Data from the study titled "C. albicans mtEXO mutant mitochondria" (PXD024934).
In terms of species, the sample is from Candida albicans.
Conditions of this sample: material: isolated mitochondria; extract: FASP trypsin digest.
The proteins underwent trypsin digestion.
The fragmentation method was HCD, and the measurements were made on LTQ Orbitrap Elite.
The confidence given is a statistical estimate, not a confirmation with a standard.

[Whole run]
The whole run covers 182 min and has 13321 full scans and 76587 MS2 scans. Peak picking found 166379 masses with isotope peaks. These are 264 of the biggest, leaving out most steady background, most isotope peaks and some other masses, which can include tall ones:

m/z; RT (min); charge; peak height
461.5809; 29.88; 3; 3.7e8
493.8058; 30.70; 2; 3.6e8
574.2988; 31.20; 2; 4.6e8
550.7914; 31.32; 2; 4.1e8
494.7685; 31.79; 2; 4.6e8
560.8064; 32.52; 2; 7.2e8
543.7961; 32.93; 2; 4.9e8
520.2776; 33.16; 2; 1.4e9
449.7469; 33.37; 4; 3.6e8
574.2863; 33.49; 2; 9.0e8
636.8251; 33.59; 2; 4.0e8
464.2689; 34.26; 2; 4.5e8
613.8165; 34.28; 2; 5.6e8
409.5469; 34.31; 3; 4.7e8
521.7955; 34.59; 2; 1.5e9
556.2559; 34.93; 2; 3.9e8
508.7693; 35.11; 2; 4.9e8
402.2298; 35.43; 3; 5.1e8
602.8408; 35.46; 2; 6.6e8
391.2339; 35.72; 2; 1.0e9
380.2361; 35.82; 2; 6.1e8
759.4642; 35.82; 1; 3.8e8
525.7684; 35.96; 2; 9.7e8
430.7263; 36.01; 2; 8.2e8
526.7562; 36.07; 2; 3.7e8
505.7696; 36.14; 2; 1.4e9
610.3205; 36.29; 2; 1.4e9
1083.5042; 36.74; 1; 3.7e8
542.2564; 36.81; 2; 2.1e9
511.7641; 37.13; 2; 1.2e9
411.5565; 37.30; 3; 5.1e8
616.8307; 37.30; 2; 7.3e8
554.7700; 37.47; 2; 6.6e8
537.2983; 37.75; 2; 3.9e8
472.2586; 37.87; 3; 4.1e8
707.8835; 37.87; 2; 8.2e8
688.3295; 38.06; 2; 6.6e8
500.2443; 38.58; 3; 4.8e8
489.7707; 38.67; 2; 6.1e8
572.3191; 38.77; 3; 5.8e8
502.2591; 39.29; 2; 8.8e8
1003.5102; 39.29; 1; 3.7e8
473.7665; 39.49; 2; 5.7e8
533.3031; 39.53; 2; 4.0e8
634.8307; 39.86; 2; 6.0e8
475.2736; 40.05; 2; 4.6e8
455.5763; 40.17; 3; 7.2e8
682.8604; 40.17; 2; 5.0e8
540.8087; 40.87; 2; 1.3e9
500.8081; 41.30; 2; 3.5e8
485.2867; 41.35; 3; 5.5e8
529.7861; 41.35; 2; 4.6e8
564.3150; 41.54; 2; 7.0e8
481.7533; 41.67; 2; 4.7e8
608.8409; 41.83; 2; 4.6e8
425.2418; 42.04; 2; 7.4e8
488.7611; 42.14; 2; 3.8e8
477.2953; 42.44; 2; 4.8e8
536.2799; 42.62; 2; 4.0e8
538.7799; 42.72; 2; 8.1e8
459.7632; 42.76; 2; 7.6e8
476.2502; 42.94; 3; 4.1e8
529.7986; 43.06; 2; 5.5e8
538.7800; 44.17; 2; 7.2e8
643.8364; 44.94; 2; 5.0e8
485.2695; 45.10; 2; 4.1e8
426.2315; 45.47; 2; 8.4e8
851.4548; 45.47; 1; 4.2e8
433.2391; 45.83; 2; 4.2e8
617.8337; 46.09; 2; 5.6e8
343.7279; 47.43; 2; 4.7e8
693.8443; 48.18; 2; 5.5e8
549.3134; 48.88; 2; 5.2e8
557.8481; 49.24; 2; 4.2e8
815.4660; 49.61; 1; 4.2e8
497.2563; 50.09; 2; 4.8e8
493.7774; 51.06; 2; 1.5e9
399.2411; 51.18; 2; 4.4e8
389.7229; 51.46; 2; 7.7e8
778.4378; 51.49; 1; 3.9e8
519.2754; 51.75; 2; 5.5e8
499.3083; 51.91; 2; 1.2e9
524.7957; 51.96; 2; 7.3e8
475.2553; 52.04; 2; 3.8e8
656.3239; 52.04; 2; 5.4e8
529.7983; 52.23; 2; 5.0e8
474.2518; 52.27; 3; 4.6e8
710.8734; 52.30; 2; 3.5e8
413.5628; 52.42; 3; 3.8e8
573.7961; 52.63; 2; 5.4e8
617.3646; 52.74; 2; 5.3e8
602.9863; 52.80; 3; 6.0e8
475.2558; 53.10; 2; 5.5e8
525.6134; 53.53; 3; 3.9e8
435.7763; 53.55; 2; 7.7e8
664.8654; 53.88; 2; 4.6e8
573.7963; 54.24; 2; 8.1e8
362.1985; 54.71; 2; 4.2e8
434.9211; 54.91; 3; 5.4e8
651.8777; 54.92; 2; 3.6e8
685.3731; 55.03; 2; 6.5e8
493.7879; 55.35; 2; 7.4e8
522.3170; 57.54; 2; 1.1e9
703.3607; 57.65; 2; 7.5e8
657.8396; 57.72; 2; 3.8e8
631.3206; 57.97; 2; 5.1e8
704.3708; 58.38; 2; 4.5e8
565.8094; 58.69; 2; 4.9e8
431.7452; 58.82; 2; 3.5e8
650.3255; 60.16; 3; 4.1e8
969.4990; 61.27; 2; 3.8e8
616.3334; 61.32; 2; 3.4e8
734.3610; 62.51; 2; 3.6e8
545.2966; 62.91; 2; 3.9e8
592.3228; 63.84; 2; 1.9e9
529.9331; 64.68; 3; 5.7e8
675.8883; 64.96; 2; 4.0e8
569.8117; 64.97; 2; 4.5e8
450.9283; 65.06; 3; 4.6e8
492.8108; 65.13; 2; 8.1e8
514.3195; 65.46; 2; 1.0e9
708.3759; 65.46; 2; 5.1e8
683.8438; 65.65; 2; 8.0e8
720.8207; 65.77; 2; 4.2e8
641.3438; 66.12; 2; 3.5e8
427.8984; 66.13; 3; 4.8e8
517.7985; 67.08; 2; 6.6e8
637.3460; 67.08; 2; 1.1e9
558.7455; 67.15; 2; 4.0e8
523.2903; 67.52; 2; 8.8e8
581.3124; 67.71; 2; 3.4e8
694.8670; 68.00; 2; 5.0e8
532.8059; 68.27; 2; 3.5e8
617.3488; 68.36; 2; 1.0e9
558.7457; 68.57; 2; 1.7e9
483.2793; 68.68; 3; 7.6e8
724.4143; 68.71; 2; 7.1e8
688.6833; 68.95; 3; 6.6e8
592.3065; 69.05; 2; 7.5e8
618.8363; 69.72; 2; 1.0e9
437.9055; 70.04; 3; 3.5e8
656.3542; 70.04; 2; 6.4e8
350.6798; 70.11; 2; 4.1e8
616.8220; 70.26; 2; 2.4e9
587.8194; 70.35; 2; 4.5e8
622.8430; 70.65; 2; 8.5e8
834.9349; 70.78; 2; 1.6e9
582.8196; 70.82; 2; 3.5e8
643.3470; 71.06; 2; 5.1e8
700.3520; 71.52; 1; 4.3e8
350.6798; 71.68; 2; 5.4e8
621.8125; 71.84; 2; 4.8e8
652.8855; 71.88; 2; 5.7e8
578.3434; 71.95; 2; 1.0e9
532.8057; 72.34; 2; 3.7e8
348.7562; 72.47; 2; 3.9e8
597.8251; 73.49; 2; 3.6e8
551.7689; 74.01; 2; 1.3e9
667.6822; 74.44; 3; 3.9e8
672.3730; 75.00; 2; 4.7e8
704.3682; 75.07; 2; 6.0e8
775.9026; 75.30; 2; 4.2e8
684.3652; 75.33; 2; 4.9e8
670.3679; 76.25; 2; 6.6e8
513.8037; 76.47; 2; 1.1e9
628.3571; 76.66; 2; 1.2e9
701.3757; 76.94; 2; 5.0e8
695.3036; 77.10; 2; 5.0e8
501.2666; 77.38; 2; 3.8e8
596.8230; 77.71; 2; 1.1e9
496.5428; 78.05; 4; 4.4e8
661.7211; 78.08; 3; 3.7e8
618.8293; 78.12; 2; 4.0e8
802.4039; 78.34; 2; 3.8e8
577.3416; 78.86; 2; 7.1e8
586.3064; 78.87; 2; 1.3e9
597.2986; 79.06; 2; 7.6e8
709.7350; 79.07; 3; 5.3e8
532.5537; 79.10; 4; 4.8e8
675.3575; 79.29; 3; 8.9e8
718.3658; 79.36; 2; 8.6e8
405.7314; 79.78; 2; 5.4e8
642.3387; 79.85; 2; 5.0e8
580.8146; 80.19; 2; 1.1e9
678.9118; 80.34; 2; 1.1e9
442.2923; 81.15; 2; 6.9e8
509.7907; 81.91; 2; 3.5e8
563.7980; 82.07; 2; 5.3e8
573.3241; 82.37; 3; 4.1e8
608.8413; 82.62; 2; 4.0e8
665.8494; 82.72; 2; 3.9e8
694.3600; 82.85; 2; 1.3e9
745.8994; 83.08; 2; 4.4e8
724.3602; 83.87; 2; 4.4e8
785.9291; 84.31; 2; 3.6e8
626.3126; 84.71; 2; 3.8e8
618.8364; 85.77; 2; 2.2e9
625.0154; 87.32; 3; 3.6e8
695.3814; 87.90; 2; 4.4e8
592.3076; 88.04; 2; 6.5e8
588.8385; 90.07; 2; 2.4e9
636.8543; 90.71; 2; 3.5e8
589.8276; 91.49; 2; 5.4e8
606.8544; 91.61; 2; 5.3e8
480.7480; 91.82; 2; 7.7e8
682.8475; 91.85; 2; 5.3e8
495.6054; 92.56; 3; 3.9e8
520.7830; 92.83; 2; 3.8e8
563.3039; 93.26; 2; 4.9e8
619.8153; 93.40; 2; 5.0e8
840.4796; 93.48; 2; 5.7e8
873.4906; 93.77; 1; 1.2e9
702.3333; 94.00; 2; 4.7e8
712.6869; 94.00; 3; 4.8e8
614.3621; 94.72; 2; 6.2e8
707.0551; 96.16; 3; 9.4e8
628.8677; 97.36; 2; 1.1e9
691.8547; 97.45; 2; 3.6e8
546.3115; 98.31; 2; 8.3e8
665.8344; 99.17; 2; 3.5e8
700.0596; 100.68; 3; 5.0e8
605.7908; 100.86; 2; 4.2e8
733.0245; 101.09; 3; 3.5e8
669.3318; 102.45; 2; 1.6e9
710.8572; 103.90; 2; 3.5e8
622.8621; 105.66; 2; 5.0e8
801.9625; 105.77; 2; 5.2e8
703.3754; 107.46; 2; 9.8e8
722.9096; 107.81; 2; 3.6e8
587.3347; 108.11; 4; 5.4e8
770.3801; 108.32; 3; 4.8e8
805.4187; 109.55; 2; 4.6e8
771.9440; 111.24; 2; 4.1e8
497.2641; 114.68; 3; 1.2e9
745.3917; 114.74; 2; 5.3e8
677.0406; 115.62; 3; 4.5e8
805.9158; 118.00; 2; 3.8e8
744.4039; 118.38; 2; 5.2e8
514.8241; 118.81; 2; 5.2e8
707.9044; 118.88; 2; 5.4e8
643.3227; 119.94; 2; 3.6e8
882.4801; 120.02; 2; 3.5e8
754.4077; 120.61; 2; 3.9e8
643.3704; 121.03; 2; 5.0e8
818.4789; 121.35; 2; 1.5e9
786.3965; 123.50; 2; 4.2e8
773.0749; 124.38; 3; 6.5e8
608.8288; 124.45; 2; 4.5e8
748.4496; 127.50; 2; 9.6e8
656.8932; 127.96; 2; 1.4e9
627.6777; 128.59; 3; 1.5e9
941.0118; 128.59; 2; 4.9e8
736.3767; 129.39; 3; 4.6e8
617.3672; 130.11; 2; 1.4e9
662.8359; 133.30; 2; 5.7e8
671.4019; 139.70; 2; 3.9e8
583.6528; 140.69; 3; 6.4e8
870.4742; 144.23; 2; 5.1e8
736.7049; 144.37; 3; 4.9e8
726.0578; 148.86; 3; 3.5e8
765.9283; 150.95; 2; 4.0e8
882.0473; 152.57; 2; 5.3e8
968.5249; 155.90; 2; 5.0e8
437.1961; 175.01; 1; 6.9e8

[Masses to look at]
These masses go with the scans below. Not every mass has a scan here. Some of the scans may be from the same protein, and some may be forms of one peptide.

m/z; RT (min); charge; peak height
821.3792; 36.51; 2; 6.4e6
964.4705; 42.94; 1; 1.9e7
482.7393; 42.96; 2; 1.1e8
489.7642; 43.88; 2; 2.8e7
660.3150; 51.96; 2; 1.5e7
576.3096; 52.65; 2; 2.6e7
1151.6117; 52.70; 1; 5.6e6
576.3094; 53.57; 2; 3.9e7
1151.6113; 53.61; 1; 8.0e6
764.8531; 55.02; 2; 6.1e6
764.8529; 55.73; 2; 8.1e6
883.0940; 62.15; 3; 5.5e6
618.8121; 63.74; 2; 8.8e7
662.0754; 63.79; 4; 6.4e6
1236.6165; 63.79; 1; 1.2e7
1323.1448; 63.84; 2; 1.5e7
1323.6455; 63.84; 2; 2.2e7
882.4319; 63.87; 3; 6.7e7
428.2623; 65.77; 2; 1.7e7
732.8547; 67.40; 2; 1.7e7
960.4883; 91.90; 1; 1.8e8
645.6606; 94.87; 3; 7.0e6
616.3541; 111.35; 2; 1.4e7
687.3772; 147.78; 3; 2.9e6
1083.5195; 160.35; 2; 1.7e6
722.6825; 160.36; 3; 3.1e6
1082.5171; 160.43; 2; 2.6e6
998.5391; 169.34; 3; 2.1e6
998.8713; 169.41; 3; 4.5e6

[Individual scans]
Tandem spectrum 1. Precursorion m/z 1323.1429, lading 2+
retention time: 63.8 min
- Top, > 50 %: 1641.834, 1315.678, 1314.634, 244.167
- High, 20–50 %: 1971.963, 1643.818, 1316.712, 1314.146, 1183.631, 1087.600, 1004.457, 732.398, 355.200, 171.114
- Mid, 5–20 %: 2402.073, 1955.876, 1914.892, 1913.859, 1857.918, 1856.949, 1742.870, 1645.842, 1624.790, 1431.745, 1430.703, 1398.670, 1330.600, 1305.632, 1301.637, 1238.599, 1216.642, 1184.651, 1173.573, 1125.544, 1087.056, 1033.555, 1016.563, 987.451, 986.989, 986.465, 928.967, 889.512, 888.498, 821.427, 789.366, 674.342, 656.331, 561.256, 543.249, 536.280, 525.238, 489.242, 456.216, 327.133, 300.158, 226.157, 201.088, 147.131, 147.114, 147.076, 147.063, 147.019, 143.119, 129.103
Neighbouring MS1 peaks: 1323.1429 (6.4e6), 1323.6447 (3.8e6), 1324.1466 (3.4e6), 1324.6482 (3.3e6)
Call: VAESSSIDNTPNDVEAQRPVYEPK
Estimated probability: 99%
Alternatives: n/a
Protein: Aqy1p (AQY1, Q5A1Z4)
Peak identities: 1641.834 -> y14, 244.167 -> y2, 1314.634 -> precursor-NH3++, 1087.600 -> y9, 1004.457 -> b10, 1314.146 -> precursor-H2O++, 1971.963 -> y17, 732.398 -> y6, 355.200 -> y3-H2O, 171.114 -> b2, 986.465 -> y17++, 789.366 -> b8, 928.967 -> y16++, 1856.949 -> y16, 656.331 -> b7-H2O, 1173.573 -> y21++, 1216.642 -> y10, 1742.870 -> y15, 888.498 -> y7, 543.249 -> b6-H2O, 129.103 -> y1-H2O, 300.158 -> b3, 147.114 -> y1, 821.427 -> y14++, 1016.563 -> y8, 536.280 -> y4, 987.451 -> b10-NH3, 1624.790 -> y14-NH3, 456.216 -> b5-H2O, 201.088 -> internal AE, 561.256 -> b6, 674.342 -> b7, 327.133 -> internal PND, 226.157 -> y2-H2O, 1330.600 -> b13, 143.119 -> a2

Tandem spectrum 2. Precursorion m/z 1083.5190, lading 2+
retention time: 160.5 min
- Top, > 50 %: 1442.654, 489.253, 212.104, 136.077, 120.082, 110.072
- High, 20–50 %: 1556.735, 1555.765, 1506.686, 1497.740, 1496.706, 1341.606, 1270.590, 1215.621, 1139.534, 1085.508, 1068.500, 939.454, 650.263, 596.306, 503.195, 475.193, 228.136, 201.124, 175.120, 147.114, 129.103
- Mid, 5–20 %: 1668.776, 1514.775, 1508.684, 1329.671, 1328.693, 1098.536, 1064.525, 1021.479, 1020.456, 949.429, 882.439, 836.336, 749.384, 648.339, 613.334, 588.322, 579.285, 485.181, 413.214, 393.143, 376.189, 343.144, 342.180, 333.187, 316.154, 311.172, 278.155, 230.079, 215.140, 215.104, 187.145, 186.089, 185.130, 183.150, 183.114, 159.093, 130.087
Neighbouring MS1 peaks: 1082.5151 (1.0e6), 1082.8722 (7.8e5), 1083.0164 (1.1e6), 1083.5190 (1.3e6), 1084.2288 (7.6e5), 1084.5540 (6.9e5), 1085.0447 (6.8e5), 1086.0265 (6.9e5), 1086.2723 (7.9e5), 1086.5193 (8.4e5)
Call: DYSHFWLAVLDNDVPNMK with an M+2 precursor
Estimated probability: 99%
Alternatives: n/a
Protein: ABC1 atypical kinase-like domain-containing protein (CAALFM_C501490CA, A0A1D8PN63)
Peak identities: 489.253 -> y4, 110.072 -> immonium H, 120.082 -> immonium F, 136.077 -> immonium Y, 1497.740 -> y13-NH3, 650.263 -> b5, 503.195 -> b4, 129.103 -> y1-H2O, 147.114 -> y1, 1215.621 -> y11, 949.429 -> b7, 278.155 -> y2, 159.093 -> immonium W, 343.144 -> internal PNM, 1020.456 -> b8, 485.181 -> b4-H2O, 588.322 -> y5, 749.384 -> y13-NH3++, 836.336 -> b6, 130.087 -> y1-NH3, 311.172 -> internal VPN, 1514.775 -> y13, 1328.693 -> y12

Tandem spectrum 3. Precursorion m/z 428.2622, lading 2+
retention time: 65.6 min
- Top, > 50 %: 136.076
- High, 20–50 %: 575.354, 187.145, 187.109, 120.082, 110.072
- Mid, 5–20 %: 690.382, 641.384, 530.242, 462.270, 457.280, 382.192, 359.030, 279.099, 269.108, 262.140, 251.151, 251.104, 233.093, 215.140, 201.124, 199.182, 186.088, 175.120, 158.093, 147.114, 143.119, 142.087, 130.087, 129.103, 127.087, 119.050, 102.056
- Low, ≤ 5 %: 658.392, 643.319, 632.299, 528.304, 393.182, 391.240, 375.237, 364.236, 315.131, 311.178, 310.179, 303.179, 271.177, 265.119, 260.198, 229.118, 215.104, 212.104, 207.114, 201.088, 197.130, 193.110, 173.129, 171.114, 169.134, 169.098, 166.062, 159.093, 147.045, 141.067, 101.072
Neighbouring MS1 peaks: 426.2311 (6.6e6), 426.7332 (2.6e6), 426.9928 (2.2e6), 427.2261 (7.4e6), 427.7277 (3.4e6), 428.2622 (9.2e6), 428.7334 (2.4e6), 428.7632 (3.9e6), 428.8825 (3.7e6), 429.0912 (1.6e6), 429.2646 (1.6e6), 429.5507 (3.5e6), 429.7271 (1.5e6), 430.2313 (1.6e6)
Call: TLLHMLK
Estimated probability: 80%
Alternatives: n/a
Protein: Small COPII coat GTPase SAR1 (SAR1, Q59S78), if the peptide is right
Peak identities: 110.072 -> immonium H, 187.145 -> a2, 147.114 -> y1, 129.103 -> y1-H2O, 130.087 -> y1-NH3, 215.140 -> b2, 641.384 -> y5, 260.198 -> y2, 391.240 -> y3, 528.304 -> y4, 197.130 -> b2-H2O

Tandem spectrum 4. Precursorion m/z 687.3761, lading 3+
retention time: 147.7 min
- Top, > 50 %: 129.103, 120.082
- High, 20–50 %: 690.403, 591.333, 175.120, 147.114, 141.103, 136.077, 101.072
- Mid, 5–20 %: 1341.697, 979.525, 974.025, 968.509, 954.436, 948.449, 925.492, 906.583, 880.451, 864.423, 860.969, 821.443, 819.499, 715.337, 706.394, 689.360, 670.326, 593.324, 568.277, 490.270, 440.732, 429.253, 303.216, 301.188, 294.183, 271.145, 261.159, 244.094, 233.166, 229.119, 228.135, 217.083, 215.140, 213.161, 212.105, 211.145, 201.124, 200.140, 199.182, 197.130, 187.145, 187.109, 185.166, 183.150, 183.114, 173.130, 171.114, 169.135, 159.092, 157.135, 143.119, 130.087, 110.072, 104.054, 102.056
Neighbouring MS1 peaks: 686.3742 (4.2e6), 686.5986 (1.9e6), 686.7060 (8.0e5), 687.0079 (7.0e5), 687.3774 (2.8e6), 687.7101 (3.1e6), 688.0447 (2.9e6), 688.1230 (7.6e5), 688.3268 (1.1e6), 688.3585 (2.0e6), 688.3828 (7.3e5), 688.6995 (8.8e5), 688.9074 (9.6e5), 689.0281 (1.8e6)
Call: LPEGTRPIEVFMVSVVMR
Estimated probability: 90%
Alternatives: n/a
Protein: Small COPII coat GTPase SAR1 (SAR1, Q59S78)
Peak identities: 120.082 -> immonium F, 591.333 -> y5, 175.120 -> y1, 690.403 -> y6, 974.025 -> y17++, 925.492 -> y16++, 104.054 -> immonium M, 821.443 -> y7, 102.056 -> immonium E, 860.969 -> y15++, 183.150 -> a2, 968.509 -> y8, 211.145 -> b2

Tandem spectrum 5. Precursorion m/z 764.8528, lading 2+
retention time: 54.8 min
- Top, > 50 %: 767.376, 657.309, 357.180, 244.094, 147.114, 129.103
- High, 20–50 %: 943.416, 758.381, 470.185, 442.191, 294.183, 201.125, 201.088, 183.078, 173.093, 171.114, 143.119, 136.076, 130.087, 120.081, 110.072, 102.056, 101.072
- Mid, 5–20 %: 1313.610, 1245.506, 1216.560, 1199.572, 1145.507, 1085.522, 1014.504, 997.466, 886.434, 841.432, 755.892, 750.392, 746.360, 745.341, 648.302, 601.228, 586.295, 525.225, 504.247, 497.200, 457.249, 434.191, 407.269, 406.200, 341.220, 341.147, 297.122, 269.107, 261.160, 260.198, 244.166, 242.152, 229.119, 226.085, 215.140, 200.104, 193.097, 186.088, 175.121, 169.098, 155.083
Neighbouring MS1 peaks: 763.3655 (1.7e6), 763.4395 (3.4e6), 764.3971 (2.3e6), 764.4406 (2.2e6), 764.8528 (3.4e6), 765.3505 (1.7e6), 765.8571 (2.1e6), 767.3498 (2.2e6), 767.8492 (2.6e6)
Call: EAENAQQTAEYFK
Estimated probability: 99%
Alternatives: n/a
Protein: ABC1 atypical kinase-like domain-containing protein (CAALFM_C501490CA, A0A1D8PN63)
Peak identities: 129.103 -> y1-H2O, 147.114 -> y1, 102.056 -> a1, 136.076 -> immonium Y, 173.093 -> a2, 130.087 -> y1-NH3, 201.088 -> b2, 120.081 -> immonium F, 294.183 -> y2, 943.416 -> b9, 183.078 -> b2-H2O, 101.072 -> immonium Q, 758.381 -> y6, 497.200 -> b5-H2O, 457.249 -> y3, 1014.504 -> y8, 886.434 -> y7, 1085.522 -> y9, 586.295 -> y4, 997.466 -> y8-NH3, 1199.572 -> y10

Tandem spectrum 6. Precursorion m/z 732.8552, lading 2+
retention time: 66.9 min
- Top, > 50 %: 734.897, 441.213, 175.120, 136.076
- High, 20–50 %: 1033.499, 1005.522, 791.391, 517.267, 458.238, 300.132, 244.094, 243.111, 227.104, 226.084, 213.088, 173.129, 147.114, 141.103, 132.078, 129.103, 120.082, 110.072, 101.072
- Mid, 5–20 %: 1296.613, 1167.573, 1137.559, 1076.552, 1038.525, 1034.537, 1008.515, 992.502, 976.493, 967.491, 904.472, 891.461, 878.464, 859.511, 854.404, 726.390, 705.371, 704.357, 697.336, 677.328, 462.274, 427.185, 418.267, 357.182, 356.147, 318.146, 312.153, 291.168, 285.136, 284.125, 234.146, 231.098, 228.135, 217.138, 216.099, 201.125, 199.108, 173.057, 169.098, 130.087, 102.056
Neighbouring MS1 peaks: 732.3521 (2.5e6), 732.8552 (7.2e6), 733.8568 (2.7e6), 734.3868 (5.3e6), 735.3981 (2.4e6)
Call: APEEALNYDISSR
Estimated probability: 99%
Alternatives: n/a
Protein: ABC1 atypical kinase-like domain-containing protein (CAALFM_C501490CA, A0A1D8PN63)
Peak identities: 136.076 -> immonium Y, 175.120 -> y1, 141.103 -> a2, 169.098 -> b2, 854.404 -> y7, 967.491 -> y8, 427.185 -> b4, 356.147 -> internal PEE, 1038.525 -> y9, 697.336 -> y12++, 1167.573 -> y10, 102.056 -> immonium E, 462.274 -> y4, 1296.613 -> y11

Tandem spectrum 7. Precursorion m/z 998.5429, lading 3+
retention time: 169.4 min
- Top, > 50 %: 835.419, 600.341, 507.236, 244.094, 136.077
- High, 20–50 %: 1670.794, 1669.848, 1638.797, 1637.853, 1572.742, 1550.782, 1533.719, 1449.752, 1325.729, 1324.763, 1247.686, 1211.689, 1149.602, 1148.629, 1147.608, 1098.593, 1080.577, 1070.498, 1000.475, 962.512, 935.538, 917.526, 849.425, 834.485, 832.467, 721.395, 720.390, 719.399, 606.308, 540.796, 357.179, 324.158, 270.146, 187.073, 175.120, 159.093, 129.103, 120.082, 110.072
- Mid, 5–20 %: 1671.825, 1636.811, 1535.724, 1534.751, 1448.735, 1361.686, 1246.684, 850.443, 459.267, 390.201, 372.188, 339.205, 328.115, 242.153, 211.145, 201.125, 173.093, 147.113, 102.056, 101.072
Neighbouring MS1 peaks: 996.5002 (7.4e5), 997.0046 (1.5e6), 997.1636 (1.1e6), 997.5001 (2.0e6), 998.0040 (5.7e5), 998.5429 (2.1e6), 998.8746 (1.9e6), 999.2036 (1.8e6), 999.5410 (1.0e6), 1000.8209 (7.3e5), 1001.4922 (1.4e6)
Call: LGQHITALTYLLPPEWTNTMLPLQDK
Estimated probability: 90%
Alternatives: n/a
Protein: ABC1 atypical kinase-like domain-containing protein (CAALFM_C501490CA, A0A1D8PN63)
Peak identities: 136.077 -> immonium Y, 835.419 -> y14++, 600.341 -> y5, 1669.848 -> y14, 1211.689 -> b11, 721.395 -> b7, 917.526 -> b9-H2O, 159.093 -> immonium W, 1080.577 -> y18++, 935.538 -> b9, 129.103 -> y1-H2O, 110.072 -> immonium H, 324.158 -> internal PPE, 1572.742 -> y13, 834.485 -> b8, 540.796 -> b10-H2O++, 1324.763 -> b12, 1098.593 -> b10, 147.113 -> y1, 101.072 -> immonium Q, 372.188 -> y3-H2O, 459.267 -> b9-H2O++, 339.205 -> internal PLQ, 102.056 -> immonium E, 390.201 -> y3
Probably mixed in: DAGLSTSDVSEVILVGGMSR/2 at m/z 997.00, with 175.120 -> y1, 187.073 -> b2, 244.094 -> b3, 357.179 -> b4, 507.236 -> y5, 606.308 -> y6, 1246.684 -> y12

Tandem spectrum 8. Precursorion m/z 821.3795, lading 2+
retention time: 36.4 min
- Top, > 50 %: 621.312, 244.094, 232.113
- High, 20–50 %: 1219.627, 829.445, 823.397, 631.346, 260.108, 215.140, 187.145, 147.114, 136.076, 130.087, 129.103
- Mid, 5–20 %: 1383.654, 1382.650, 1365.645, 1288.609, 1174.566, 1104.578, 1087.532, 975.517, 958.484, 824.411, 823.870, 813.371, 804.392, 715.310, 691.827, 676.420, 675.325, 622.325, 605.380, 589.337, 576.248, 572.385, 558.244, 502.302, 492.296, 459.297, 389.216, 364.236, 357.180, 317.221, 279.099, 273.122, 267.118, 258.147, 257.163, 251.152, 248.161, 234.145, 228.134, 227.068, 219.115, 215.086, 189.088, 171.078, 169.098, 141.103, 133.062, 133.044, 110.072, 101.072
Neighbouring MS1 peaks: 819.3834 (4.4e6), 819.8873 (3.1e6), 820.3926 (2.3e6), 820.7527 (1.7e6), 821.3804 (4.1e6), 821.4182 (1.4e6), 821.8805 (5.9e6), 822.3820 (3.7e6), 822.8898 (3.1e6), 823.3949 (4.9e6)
Call: C(+57.02)VYDESKEEINQK
Estimated probability: 99%
Alternatives: n/a
Protein: ABC1 atypical kinase-like domain-containing protein (CAALFM_C501490CA, A0A1D8PN63)
Peak identities: 232.113 -> a2, 260.108 -> b2, 129.103 -> y1-H2O, 631.346 -> y5, 147.114 -> y1, 136.076 -> immonium Y, 130.087 -> y1-NH3, 1383.654 -> y11 isotope, 1382.650 -> y11, 389.216 -> y3, 133.044 -> a1, 502.302 -> y4, 691.827 -> y11++, 958.484 -> y8-NH3, 258.147 -> y2-NH3, 357.180 -> internal EIN, 975.517 -> y8, 1087.532 -> y9-NH3, 101.072 -> immonium Q, 257.163 -> y2-H2O

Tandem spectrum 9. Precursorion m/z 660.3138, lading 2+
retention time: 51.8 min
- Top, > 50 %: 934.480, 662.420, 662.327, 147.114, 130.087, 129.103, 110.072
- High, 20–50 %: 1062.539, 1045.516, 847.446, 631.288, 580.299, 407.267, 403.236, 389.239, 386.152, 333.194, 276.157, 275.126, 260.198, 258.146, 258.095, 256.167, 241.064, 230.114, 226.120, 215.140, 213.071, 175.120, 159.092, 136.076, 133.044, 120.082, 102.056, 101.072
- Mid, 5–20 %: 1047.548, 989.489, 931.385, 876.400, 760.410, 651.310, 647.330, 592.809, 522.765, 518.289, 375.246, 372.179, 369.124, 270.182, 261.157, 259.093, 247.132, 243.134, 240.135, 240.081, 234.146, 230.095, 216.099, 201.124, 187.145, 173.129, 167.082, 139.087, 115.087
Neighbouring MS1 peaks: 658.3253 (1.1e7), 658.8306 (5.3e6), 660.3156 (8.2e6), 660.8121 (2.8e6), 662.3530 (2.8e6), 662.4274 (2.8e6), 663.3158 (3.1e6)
Call: C(+57.02)PQSSLEEIEK
Estimated probability: 99%
Alternatives: n/a
Protein: ABC1 atypical kinase-like domain-containing protein (CAALFM_C501490CA, A0A1D8PN63)
Peak identities: 147.114 -> y1, 129.103 -> y1-H2O, 934.480 -> y8, 130.087 -> y1-NH3, 133.044 -> a1, 258.146 -> y2-H2O, 101.072 -> immonium Q, 386.152 -> b3, 276.157 -> y2, 258.095 -> b2, 580.299 -> y10++, 847.446 -> y7, 102.056 -> immonium E, 389.239 -> y3, 1062.539 -> y9, 1045.516 -> y9-NH3, 651.310 -> precursor-H2O++, 369.124 -> b3-NH3, 647.330 -> y5, 230.095 -> a2, 760.410 -> y6, 518.289 -> y4, 931.385 -> b8, 372.179 -> internal LEE, 522.765 -> y9-H2O++, 240.081 -> b2-H2O

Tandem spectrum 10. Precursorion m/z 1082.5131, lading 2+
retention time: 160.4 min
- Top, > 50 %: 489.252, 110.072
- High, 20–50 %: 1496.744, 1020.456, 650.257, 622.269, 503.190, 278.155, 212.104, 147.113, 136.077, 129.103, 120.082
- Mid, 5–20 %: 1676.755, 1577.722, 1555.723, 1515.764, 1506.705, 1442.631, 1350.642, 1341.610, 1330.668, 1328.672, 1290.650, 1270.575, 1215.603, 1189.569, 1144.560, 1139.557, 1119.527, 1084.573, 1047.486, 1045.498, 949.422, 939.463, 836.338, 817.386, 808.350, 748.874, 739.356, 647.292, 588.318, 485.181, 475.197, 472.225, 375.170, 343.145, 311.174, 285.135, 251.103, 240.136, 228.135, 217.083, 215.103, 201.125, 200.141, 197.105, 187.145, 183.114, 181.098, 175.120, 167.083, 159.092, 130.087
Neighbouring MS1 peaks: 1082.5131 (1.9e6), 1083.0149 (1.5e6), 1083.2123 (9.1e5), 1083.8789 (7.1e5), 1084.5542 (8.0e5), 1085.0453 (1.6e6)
Call: DYSHFWLAVLDNDVPNMK
Estimated probability: 99%
Alternatives: n/a
Protein: ABC1 atypical kinase-like domain-containing protein (CAALFM_C501490CA, A0A1D8PN63)
Peak identities: 489.252 -> y4, 110.072 -> immonium H, 136.077 -> immonium Y, 212.104 -> internal PN, 1496.744 -> y13-H2O, 650.257 -> b5, 120.082 -> immonium F, 129.103 -> y1-H2O, 503.190 -> b4, 147.113 -> y1, 1020.456 -> b8, 278.155 -> y2, 475.197 -> a4, 1215.603 -> y11, 949.422 -> b7, 588.318 -> y5, 748.874 -> y13-H2O++, 1328.672 -> y12, 311.174 -> internal VPN, 836.338 -> b6, 159.092 -> immonium W, 1119.527 -> b9, 215.103 -> internal DV, 285.135 -> internal HF, 472.225 -> y4-NH3, 485.181 -> b4-H2O, 1045.498 -> y9, 343.145 -> internal PNM, 130.087 -> y1-NH3, 1144.560 -> y10, 375.170 -> y3-NH3, 817.386 -> y7, 251.103 -> a2

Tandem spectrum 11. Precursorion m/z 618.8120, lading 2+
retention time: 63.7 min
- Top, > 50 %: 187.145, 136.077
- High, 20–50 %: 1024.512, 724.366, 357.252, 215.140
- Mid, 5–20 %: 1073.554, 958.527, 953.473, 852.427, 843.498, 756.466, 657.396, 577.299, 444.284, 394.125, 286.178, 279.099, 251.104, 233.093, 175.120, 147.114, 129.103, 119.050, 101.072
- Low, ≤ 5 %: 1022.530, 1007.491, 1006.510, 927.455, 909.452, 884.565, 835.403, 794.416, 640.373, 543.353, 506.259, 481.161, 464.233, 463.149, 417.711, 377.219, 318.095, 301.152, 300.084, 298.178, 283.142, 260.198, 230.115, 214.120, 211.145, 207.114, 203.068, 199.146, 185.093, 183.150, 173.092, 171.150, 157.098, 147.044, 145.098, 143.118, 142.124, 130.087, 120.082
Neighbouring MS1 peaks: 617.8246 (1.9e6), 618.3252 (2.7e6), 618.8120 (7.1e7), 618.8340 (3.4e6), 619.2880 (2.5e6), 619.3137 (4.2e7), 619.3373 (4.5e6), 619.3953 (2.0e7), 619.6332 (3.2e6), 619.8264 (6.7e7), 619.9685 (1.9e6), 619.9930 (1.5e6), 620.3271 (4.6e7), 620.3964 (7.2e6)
Call: YDDSVNVSPLK
Estimated probability: 99%
Alternatives: n/a
Protein: Aqy1p (AQY1, Q5A1Z4)
Peak identities: 136.077 -> immonium Y, 357.252 -> y3, 444.284 -> y4, 657.396 -> y6, 279.099 -> b2, 251.104 -> a2, 958.527 -> y9, 1073.554 -> y10, 129.103 -> y1-H2O, 147.114 -> y1, 756.466 -> y7, 843.498 -> y8, 394.125 -> b3, 183.150 -> internal PL-CO, 301.152 -> internal SVN, 214.120 -> internal VN, 130.087 -> y1-NH3, 211.145 -> internal PL, 543.353 -> y5, 283.142 -> internal SVN-H2O, 463.149 -> b4-H2O, 260.198 -> y2, 298.178 -> internal SPL, 300.084 -> internal DDS-H2O, 185.093 -> internal SP, 203.068 -> internal DS, 318.095 -> internal DDS, 481.161 -> b4, 640.373 -> y6-NH3, 157.098 -> internal SP-CO

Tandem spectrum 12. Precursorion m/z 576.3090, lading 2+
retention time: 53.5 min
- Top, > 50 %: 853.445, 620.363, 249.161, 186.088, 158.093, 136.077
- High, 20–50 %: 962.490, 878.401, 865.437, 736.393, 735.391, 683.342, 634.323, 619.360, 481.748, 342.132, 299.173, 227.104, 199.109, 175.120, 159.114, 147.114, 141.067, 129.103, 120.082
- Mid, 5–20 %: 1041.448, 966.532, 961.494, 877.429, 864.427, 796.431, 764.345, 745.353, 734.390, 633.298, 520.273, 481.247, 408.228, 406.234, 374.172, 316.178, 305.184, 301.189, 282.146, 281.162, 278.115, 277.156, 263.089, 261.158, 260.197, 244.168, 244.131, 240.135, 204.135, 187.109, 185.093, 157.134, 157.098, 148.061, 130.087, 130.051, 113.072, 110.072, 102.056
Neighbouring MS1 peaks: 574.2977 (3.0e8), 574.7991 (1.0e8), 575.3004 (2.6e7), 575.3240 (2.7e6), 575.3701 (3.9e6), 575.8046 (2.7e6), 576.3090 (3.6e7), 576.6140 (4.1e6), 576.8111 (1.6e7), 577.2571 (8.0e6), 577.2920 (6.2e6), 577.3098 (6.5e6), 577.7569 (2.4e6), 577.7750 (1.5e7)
Call: NALGLYNTTGK
Estimated probability: 99%
Alternatives: n/a
Protein: Small COPII coat GTPase SAR1 (SAR1, Q59S78)
Peak identities: 136.077 -> immonium Y, 158.093 -> a2, 186.088 -> b2, 853.445 -> y8, 129.103 -> y1-H2O, 299.173 -> b3, 683.342 -> y6, 147.114 -> y1, 520.273 -> y5, 966.532 -> y9, 187.109 -> y2-NH3, 406.234 -> y4, 305.184 -> y3, 204.135 -> y2, 130.087 -> y1-NH3, 282.146 -> b3-NH3, 796.431 -> y7, 374.172 -> internal NTTG, 281.162 -> b3-H2O

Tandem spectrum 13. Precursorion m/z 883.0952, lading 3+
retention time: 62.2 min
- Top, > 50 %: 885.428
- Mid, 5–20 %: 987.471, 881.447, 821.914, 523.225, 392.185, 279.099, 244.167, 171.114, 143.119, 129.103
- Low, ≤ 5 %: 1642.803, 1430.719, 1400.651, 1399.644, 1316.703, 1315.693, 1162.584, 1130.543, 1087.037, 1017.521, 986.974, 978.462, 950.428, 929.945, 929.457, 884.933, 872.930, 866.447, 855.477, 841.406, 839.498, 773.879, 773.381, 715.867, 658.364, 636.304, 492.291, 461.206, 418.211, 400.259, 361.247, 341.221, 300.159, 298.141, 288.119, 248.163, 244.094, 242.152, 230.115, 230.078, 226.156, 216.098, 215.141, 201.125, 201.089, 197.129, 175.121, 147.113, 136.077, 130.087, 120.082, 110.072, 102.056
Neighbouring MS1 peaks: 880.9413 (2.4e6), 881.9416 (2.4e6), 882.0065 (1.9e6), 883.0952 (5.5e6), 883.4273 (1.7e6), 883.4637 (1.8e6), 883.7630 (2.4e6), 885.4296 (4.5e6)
Call: VAESSSIDNTPN(+0.98)DVEAQRPVYEPK with an M+1 precursor
Estimated probability: 85%
Alternatives: n/a
Protein: Aqy1p (AQY1, Q5A1Z4)
Peak identities: 821.914 -> y14++, 244.167 -> y2, 392.185 -> internal VYE, 171.114 -> b2, 987.471 -> y17++ isotope, 129.103 -> y1-H2O, 143.119 -> a2, 147.113 -> y1, 300.159 -> b3, 986.974 -> y17++, 1642.803 -> y14, 773.879 -> y13++ isotope, 136.077 -> immonium Y, 715.867 -> y12++, 773.381 -> y13++, 658.364 -> y11++, 1130.543 -> y20++, 102.056 -> immonium E, 978.462 -> y17-NH3++, 226.156 -> y2-H2O, 1316.703 -> y11 isotope, 130.087 -> y1-NH3, 1087.037 -> y19++, 288.119 -> internal AES, 1430.719 -> y12, 929.457 -> y16++, 1315.693 -> y11

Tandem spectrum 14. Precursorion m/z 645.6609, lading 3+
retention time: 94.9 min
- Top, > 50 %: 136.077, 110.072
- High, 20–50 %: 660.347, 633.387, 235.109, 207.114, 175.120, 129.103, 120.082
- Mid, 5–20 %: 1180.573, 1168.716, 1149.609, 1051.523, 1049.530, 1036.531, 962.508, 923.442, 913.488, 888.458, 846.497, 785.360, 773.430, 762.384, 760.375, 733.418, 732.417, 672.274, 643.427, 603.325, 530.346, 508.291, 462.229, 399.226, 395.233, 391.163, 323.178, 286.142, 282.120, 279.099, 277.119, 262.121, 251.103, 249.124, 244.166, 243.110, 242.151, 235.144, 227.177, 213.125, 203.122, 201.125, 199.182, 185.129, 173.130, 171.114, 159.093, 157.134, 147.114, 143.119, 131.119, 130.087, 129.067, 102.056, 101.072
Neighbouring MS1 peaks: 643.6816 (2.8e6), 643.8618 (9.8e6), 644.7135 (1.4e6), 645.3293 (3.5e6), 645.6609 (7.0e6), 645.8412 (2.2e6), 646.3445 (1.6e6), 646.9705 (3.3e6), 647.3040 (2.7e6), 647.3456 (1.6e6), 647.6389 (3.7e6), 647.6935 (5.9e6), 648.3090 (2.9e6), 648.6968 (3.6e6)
Call: SGHNFEIILYDHGLYR with an M+1 precursor
Estimated probability: 99%
Alternatives: n/a
Protein: ABC1 atypical kinase-like domain-containing protein (CAALFM_C501490CA, A0A1D8PN63)
Peak identities: 136.077 -> immonium Y, 110.072 -> immonium H, 120.082 -> immonium F, 175.120 -> y1, 923.442 -> y7, 508.291 -> y4, 785.360 -> b7, 672.274 -> b6, 1036.531 -> y8, 760.375 -> y6, 323.178 -> y5++, 282.120 -> b3, 102.056 -> immonium E, 391.163 -> internal NFE, 462.229 -> y7++, 1149.609 -> y9

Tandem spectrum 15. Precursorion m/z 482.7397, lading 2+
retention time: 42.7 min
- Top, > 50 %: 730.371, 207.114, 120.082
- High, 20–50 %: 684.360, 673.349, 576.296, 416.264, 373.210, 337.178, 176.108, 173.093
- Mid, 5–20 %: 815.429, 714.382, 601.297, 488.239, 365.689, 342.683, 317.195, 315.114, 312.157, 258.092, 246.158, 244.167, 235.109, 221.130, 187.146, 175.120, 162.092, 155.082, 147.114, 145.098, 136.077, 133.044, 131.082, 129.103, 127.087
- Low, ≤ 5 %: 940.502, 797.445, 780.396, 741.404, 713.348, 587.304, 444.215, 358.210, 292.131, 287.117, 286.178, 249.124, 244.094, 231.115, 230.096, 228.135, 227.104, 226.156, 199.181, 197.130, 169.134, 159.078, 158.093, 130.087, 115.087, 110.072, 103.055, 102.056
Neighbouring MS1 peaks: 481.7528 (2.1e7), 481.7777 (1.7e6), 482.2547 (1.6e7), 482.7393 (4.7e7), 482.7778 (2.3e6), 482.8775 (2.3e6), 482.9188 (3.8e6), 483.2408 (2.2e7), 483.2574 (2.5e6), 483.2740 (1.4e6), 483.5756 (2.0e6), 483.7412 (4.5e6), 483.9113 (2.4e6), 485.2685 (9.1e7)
Call: SFGPC(+57.02)VAAR
Estimated probability: 99%
Alternatives: n/a
Protein: Aqy1p (AQY1, Q5A1Z4)
Peak identities: 207.114 -> a2, 120.082 -> immonium F, 730.371 -> y7, 576.296 -> y5, 337.178 -> y6++, 673.349 -> y6, 416.264 -> y4, 317.195 -> y3, 127.087 -> internal GP-CO, 175.120 -> y1, 235.109 -> b2, 315.114 -> internal GPC(+57.02), 155.082 -> internal GP, 133.044 -> immonium C(cam), 365.689 -> y7++, 258.092 -> internal PC(+57.02), 246.158 -> y2, 158.093 -> y1-NH3, 292.131 -> b3, 230.096 -> internal PC(+57.02)-CO, 713.348 -> y7-NH3
Probably mixed in: FTLNENPK/2 at m/z 481.75, with 147.114 -> y1, 244.167 -> y2, 249.124 -> b2, 358.210 -> y3, 601.297 -> y5, 714.382 -> y6, 815.429 -> y7

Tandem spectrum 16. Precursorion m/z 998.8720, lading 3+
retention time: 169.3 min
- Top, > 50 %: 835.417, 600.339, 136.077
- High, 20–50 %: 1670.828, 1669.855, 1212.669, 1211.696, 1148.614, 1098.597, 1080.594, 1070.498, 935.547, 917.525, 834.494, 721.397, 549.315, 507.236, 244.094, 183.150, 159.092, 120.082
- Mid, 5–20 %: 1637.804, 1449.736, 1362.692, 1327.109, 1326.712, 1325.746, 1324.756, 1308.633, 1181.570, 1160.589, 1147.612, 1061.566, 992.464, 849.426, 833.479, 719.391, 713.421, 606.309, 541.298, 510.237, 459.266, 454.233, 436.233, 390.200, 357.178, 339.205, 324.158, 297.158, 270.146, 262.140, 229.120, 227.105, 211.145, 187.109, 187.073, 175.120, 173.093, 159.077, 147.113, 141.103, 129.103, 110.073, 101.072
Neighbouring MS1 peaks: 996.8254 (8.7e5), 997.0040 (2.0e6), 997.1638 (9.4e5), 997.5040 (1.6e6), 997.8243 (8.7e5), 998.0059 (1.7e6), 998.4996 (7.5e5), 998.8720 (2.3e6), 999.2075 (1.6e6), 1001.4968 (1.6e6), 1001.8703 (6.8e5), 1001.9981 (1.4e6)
Call: LGQHITALTYLLPPEWTNTMLPLQDK with an M+1 precursor
Estimated probability: 99%
Alternatives: n/a
Protein: ABC1 atypical kinase-like domain-containing protein (CAALFM_C501490CA, A0A1D8PN63)
Peak identities: 835.417 -> y14++, 136.077 -> immonium Y, 600.339 -> y5, 244.094 -> internal QD, 1669.855 -> y14, 1098.597 -> b10, 1211.696 -> b11, 935.547 -> b9, 1080.594 -> b10-H2O, 159.092 -> immonium W, 834.494 -> b8, 917.525 -> b9-H2O, 721.397 -> b7, 549.315 -> b5, 183.150 -> internal LP-CO, 110.073 -> immonium H, 129.103 -> y1-H2O, 1324.756 -> b12, 459.266 -> b9-H2O++, 147.113 -> y1, 390.200 -> y3, 1160.589 -> y10, 211.145 -> internal LP, 101.072 -> immonium Q, 357.178 -> internal LQD, 436.233 -> b4, 324.158 -> internal PPE, 454.233 -> internal PLQD, 339.205 -> internal PLQ, 173.093 -> internal TA, 227.105 -> internal PE, 713.421 -> y6, 262.140 -> y2, 510.237 -> internal PPEW, 541.298 -> b10-NH3++

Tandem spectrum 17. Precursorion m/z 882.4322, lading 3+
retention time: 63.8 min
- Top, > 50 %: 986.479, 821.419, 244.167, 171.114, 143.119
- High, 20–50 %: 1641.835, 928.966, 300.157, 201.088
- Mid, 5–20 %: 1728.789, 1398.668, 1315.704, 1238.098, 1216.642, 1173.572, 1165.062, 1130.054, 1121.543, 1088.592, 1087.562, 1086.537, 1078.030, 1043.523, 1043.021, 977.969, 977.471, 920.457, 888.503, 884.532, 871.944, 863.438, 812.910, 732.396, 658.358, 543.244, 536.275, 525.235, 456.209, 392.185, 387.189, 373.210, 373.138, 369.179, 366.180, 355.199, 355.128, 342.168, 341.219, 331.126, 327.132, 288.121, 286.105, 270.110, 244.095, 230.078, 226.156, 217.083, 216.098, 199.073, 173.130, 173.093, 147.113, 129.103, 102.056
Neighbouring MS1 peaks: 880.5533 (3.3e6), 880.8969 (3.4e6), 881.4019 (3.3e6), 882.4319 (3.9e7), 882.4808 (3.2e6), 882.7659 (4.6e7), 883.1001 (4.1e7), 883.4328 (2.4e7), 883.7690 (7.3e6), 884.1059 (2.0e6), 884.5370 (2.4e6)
Same neutral mass as scan 1, in a different charge state and at about the same time. Recurring here: that scan's y6, y7, y10, y14, y14++, y16++, y17++ and y21++.
Call: VAESSSIDNTPNDVEAQRPVYEPK
Estimated probability: 99%
Alternatives: n/a
Protein: Aqy1p (AQY1, Q5A1Z4)
Peak identities: 244.167 -> y2, 171.114 -> b2, 821.419 -> y14++, 143.119 -> a2, 986.479 -> y17++, 300.157 -> b3, 928.966 -> y16++, 1641.835 -> y14, 201.088 -> internal AE, 1043.523 -> y18++ isotope, 1086.537 -> y19++, 129.103 -> y1-H2O, 871.944 -> y15++, 1173.572 -> y21++, 226.156 -> y2-H2O, 102.056 -> immonium E, 977.969 -> y17-NH3++, 1130.054 -> y20++, 355.199 -> y3-H2O, 327.132 -> internal PND, 288.121 -> internal AES, 1043.021 -> y18++, 1216.642 -> y10, 147.113 -> y1, 1315.704 -> y11, 387.189 -> b4, 199.073 -> internal ES-H2O, 230.078 -> internal DN, 732.396 -> y6, 920.457 -> y16-NH3++, 217.083 -> internal ES, 977.471 -> y17-H2O++, 270.110 -> internal AES-H2O, 658.358 -> y11++, 536.275 -> y4, 1238.098 -> y22++, 331.126 -> internal DNT, 456.209 -> b5-H2O, 173.093 -> internal AE-CO, 1165.062 -> y21-NH3++, 369.179 -> b4-H2O, 1078.030 -> y19-NH3++, 543.244 -> b6-H2O, 888.503 -> y7, 863.438 -> y15-NH3++, 812.910 -> y14-NH3++, 216.098 -> internal NT, 373.210 -> y3, 392.185 -> internal VYE, 1121.543 -> y20-NH3++

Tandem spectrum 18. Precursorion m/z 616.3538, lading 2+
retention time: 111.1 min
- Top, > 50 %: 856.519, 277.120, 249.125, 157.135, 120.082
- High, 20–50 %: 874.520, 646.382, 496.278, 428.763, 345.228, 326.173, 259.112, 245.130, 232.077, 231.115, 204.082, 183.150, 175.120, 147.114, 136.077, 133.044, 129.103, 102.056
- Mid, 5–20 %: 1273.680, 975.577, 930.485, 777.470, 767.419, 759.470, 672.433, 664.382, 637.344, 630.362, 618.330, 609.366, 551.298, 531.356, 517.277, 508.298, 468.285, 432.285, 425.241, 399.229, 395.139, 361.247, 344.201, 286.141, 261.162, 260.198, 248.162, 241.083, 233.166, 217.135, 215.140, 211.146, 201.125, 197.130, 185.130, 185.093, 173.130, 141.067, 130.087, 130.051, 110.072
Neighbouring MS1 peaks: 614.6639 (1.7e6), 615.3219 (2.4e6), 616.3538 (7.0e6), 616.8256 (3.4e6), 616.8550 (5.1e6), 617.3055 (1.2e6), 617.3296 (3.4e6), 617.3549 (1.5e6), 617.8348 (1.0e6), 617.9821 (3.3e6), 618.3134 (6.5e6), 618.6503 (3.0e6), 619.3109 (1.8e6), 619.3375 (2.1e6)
Call: EFVPLDVALTK
Estimated probability: 99%
Alternatives: n/a
Protein: ABC1 atypical kinase-like domain-containing protein (CAALFM_C501490CA, A0A1D8PN63)
Peak identities: 249.125 -> a2, 120.082 -> immonium F, 277.120 -> b2, 856.519 -> y8, 147.114 -> y1, 326.173 -> internal PLD, 129.103 -> y1-H2O, 428.763 -> y8++, 102.056 -> a1, 496.278 -> internal PLDVA, 259.112 -> b2-H2O, 646.382 -> y6, 130.087 -> y1-NH3, 425.241 -> internal VPLD, 759.470 -> y7, 432.285 -> y4, 344.201 -> internal FVP, 248.162 -> y2, 609.366 -> internal PLDVAL, 531.356 -> y5, 361.247 -> y3, 286.141 -> internal DVA, 399.229 -> internal LDVA

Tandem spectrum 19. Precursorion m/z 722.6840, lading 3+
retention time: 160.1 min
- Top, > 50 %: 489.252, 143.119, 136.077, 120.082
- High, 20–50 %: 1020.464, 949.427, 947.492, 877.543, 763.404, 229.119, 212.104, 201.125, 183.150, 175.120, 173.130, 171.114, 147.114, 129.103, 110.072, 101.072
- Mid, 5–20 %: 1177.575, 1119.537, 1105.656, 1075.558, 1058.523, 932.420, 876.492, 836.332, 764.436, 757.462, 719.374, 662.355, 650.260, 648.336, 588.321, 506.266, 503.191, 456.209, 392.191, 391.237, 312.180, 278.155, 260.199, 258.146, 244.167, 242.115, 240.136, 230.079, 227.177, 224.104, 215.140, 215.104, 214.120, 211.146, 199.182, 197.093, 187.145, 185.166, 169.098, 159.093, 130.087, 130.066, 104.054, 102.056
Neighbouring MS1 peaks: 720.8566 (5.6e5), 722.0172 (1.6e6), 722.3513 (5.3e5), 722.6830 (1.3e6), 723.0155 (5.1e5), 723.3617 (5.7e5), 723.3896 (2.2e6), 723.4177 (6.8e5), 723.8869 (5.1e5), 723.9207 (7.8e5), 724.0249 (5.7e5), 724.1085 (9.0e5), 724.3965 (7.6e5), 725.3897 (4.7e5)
Call: DYSHFWLAVLDNDVPNMK with an M+2 precursor
Estimated probability: 99%
Alternatives: n/a
Protein: ABC1 atypical kinase-like domain-containing protein (CAALFM_C501490CA, A0A1D8PN63)
Peak identities: 120.082 -> immonium F, 489.252 -> y4, 136.077 -> immonium Y, 129.103 -> y1-H2O, 147.114 -> y1, 1020.464 -> b8, 110.072 -> immonium H, 949.427 -> b7, 932.420 -> y8, 650.260 -> b5, 159.093 -> immonium W, 130.087 -> y1-NH3, 278.155 -> y2, 1119.537 -> b9, 104.054 -> immonium M, 588.321 -> y5, 503.191 -> b4

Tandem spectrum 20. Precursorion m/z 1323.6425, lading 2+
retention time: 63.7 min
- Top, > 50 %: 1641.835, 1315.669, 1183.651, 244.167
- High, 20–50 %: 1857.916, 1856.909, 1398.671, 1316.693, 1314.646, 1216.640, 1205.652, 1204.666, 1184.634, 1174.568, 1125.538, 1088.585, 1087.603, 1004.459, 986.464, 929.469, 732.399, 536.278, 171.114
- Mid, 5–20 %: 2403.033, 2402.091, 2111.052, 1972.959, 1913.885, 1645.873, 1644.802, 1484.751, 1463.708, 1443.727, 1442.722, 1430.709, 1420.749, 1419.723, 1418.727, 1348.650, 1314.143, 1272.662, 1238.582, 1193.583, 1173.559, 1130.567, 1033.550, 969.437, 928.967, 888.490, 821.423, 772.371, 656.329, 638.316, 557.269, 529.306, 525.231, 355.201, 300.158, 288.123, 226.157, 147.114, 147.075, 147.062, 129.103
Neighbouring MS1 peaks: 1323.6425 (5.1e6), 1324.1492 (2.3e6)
Call: VAESSSIDNTPNDVEAQRPVYEPK with an M+1 precursor
Estimated probability: 99%
Alternatives: n/a
Protein: Aqy1p (AQY1, Q5A1Z4)
Peak identities: 244.167 -> y2, 1641.835 -> y14, 1314.646 -> precursor-NH3++, 1087.603 -> y9, 1216.640 -> y10, 1857.916 -> y16 isotope, 929.469 -> y16++ isotope, 171.114 -> b2, 1856.909 -> y16, 732.399 -> y6, 536.278 -> y4, 986.464 -> y17++, 1004.459 -> b10, 656.329 -> b7-H2O, 1173.559 -> y21++, 226.157 -> y2-H2O, 1314.143 -> precursor-H2O++, 888.490 -> y7, 300.158 -> b3, 928.967 -> y16++, 1913.885 -> b18, 1430.709 -> y12, 2402.091 -> b22, 355.201 -> y3-H2O, 129.103 -> y1-H2O, 147.114 -> y1, 821.423 -> y14++, 288.123 -> internal AES

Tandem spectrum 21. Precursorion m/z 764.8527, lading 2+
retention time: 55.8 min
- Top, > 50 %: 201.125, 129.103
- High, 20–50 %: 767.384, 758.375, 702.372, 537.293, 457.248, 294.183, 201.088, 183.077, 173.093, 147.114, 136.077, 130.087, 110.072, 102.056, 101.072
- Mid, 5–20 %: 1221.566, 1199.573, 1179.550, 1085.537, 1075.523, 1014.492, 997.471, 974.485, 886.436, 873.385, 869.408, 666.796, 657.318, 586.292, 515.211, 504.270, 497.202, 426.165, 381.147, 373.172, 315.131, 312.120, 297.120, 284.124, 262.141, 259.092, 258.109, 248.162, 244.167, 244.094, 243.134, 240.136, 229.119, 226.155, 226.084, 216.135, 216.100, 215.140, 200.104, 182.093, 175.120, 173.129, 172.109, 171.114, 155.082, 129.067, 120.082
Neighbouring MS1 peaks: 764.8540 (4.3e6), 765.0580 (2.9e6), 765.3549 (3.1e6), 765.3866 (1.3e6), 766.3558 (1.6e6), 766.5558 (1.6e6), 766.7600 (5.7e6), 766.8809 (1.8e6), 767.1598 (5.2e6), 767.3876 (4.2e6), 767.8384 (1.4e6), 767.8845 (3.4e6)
Same precursor as scan 5. Recurring here: scan 5's y2, y3, y4, y6, y7, y8, y9 and y10.
Call: EAENAQQTAEYFK
Estimated probability: 99%
Alternatives: n/a
Protein: ABC1 atypical kinase-like domain-containing protein (CAALFM_C501490CA, A0A1D8PN63)
Peak identities: 129.103 -> y1-H2O, 102.056 -> a1, 147.114 -> y1, 136.077 -> immonium Y, 101.072 -> immonium Q, 173.093 -> a2, 294.183 -> y2, 130.087 -> y1-NH3, 758.375 -> y6, 183.077 -> b2-H2O, 201.088 -> b2, 457.248 -> y3, 657.318 -> y5, 497.202 -> b5-H2O, 886.436 -> y7, 586.292 -> y4, 1014.492 -> y8, 297.120 -> internal AEN-H2O, 1085.537 -> y9, 997.471 -> y8-NH3, 869.408 -> y7-NH3, 120.082 -> immonium F, 426.165 -> b4-H2O, 315.131 -> internal AEN, 515.211 -> b5, 312.120 -> b3-H2O, 1199.573 -> y10

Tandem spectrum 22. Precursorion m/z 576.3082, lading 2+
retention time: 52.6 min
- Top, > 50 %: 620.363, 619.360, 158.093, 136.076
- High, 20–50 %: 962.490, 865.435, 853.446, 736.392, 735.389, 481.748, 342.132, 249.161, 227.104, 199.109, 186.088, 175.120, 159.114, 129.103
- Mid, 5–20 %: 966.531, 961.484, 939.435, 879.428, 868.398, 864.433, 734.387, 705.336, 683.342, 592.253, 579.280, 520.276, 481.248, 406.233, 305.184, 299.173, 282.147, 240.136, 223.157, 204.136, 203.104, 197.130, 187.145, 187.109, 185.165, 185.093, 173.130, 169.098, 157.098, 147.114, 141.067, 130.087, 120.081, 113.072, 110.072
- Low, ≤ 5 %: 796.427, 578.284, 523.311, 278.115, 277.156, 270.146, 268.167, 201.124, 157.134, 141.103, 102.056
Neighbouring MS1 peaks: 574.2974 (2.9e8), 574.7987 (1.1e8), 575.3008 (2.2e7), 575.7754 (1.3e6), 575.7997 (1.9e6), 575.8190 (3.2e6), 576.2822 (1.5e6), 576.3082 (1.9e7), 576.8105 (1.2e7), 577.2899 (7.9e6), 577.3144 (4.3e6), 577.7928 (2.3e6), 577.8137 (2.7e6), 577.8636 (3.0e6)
The same precursor as scan 12. Recurring here: scan 12's y2, y3, y4, y5, y6, y7, y8 and y9.
Call: NALGLYNTTGK
Estimated probability: 99%
Alternatives: n/a
Protein: Small COPII coat GTPase SAR1 (SAR1, Q59S78)
Peak identities: 136.076 -> immonium Y, 158.093 -> a2, 129.103 -> y1-H2O, 186.088 -> b2, 853.446 -> y8, 299.173 -> b3, 187.109 -> y2-NH3, 683.342 -> y6, 966.531 -> y9, 520.276 -> y5, 305.184 -> y3, 147.114 -> y1, 406.233 -> y4, 204.136 -> y2, 130.087 -> y1-NH3, 282.147 -> b3-NH3, 796.427 -> y7
Probably mixed in: LTAYLEQC(+57.02)R/2 at m/z 577.29, with 175.120 -> y1, 592.253 -> y4, 705.336 -> y5, 868.398 -> y6, 939.435 -> y7

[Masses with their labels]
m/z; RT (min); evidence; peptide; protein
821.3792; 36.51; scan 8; C(+57.02)VYDESKEEINQK; ABC1 atypical kinase-like domain-containing protein (A0A1D8PN63)
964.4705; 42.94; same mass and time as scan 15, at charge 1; SFGPC(+57.02)VAAR; AQY1
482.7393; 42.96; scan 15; SFGPC(+57.02)VAAR; AQY1
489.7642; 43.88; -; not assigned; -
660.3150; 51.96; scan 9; C(+57.02)PQSSLEEIEK; ABC1 atypical kinase-like domain-containing protein (A0A1D8PN63)
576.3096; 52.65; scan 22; NALGLYNTTGK; SAR1
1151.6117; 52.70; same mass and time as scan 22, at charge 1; NALGLYNTTGK; SAR1
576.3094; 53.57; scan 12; NALGLYNTTGK; SAR1
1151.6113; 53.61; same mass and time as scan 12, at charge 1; NALGLYNTTGK; SAR1
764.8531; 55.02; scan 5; EAENAQQTAEYFK; ABC1 atypical kinase-like domain-containing protein (A0A1D8PN63)
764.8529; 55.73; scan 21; EAENAQQTAEYFK; ABC1 atypical kinase-like domain-containing protein (A0A1D8PN63)
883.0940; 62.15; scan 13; VAESSSIDNTPN(+0.98)DVEAQRPVYEPK with an M+1 precursor; AQY1
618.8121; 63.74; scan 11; YDDSVNVSPLK; AQY1
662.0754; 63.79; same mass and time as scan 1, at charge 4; VAESSSIDNTPNDVEAQRPVYEPK; AQY1
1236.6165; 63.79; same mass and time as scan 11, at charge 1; YDDSVNVSPLK; AQY1
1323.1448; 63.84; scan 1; VAESSSIDNTPNDVEAQRPVYEPK; AQY1
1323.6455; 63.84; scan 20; VAESSSIDNTPNDVEAQRPVYEPK with an M+1 precursor; AQY1
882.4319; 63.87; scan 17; VAESSSIDNTPNDVEAQRPVYEPK; AQY1
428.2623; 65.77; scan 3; TLLHMLK (uncertain); SAR1, if the peptide is right
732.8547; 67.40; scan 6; APEEALNYDISSR; ABC1 atypical kinase-like domain-containing protein (A0A1D8PN63)
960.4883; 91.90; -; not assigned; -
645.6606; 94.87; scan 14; SGHNFEIILYDHGLYR with an M+1 precursor; ABC1 atypical kinase-like domain-containing protein (A0A1D8PN63)
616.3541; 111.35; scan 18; EFVPLDVALTK; ABC1 atypical kinase-like domain-containing protein (A0A1D8PN63)
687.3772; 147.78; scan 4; LPEGTRPIEVFMVSVVMR; SAR1
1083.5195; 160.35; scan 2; DYSHFWLAVLDNDVPNMK with an M+2 precursor; ABC1 atypical kinase-like domain-containing protein (A0A1D8PN63)
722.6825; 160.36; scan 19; DYSHFWLAVLDNDVPNMK with an M+2 precursor; ABC1 atypical kinase-like domain-containing protein (A0A1D8PN63)
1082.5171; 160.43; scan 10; DYSHFWLAVLDNDVPNMK; ABC1 atypical kinase-like domain-containing protein (A0A1D8PN63)
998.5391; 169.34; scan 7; LGQHITALTYLLPPEWTNTMLPLQDK; ABC1 atypical kinase-like domain-containing protein (A0A1D8PN63)
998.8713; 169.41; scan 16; LGQHITALTYLLPPEWTNTMLPLQDK with an M+1 precursor; ABC1 atypical kinase-like domain-containing protein (A0A1D8PN63)

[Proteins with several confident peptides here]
- Scans 1, 11, 13, 15, 17 and 20: 3 peptides of Aqy1p (AQY1, Q5A1Z4). These scans cover residues 2-36 and 222-230 of its 273 residues.
- Scans 2, 5, 6, 7, 8, 9, 10, 14, 16, 18, 19 and 21: 8 peptides of ABC1 atypical kinase-like domain-containing protein (CAALFM_C501490CA, A0A1D8PN63). These scans cover residues 169-205, 257-267, 302-314, 402-417, 426-443, 470-482 and 553-565 of its 603 residues.
- Scans 4, 12 and 22: 2 peptides of Small COPII coat GTPase SAR1 (SAR1, Q59S78). These scans cover residues 144-154 and 159-176 of its 190 residues. Scan 3 may belong here too.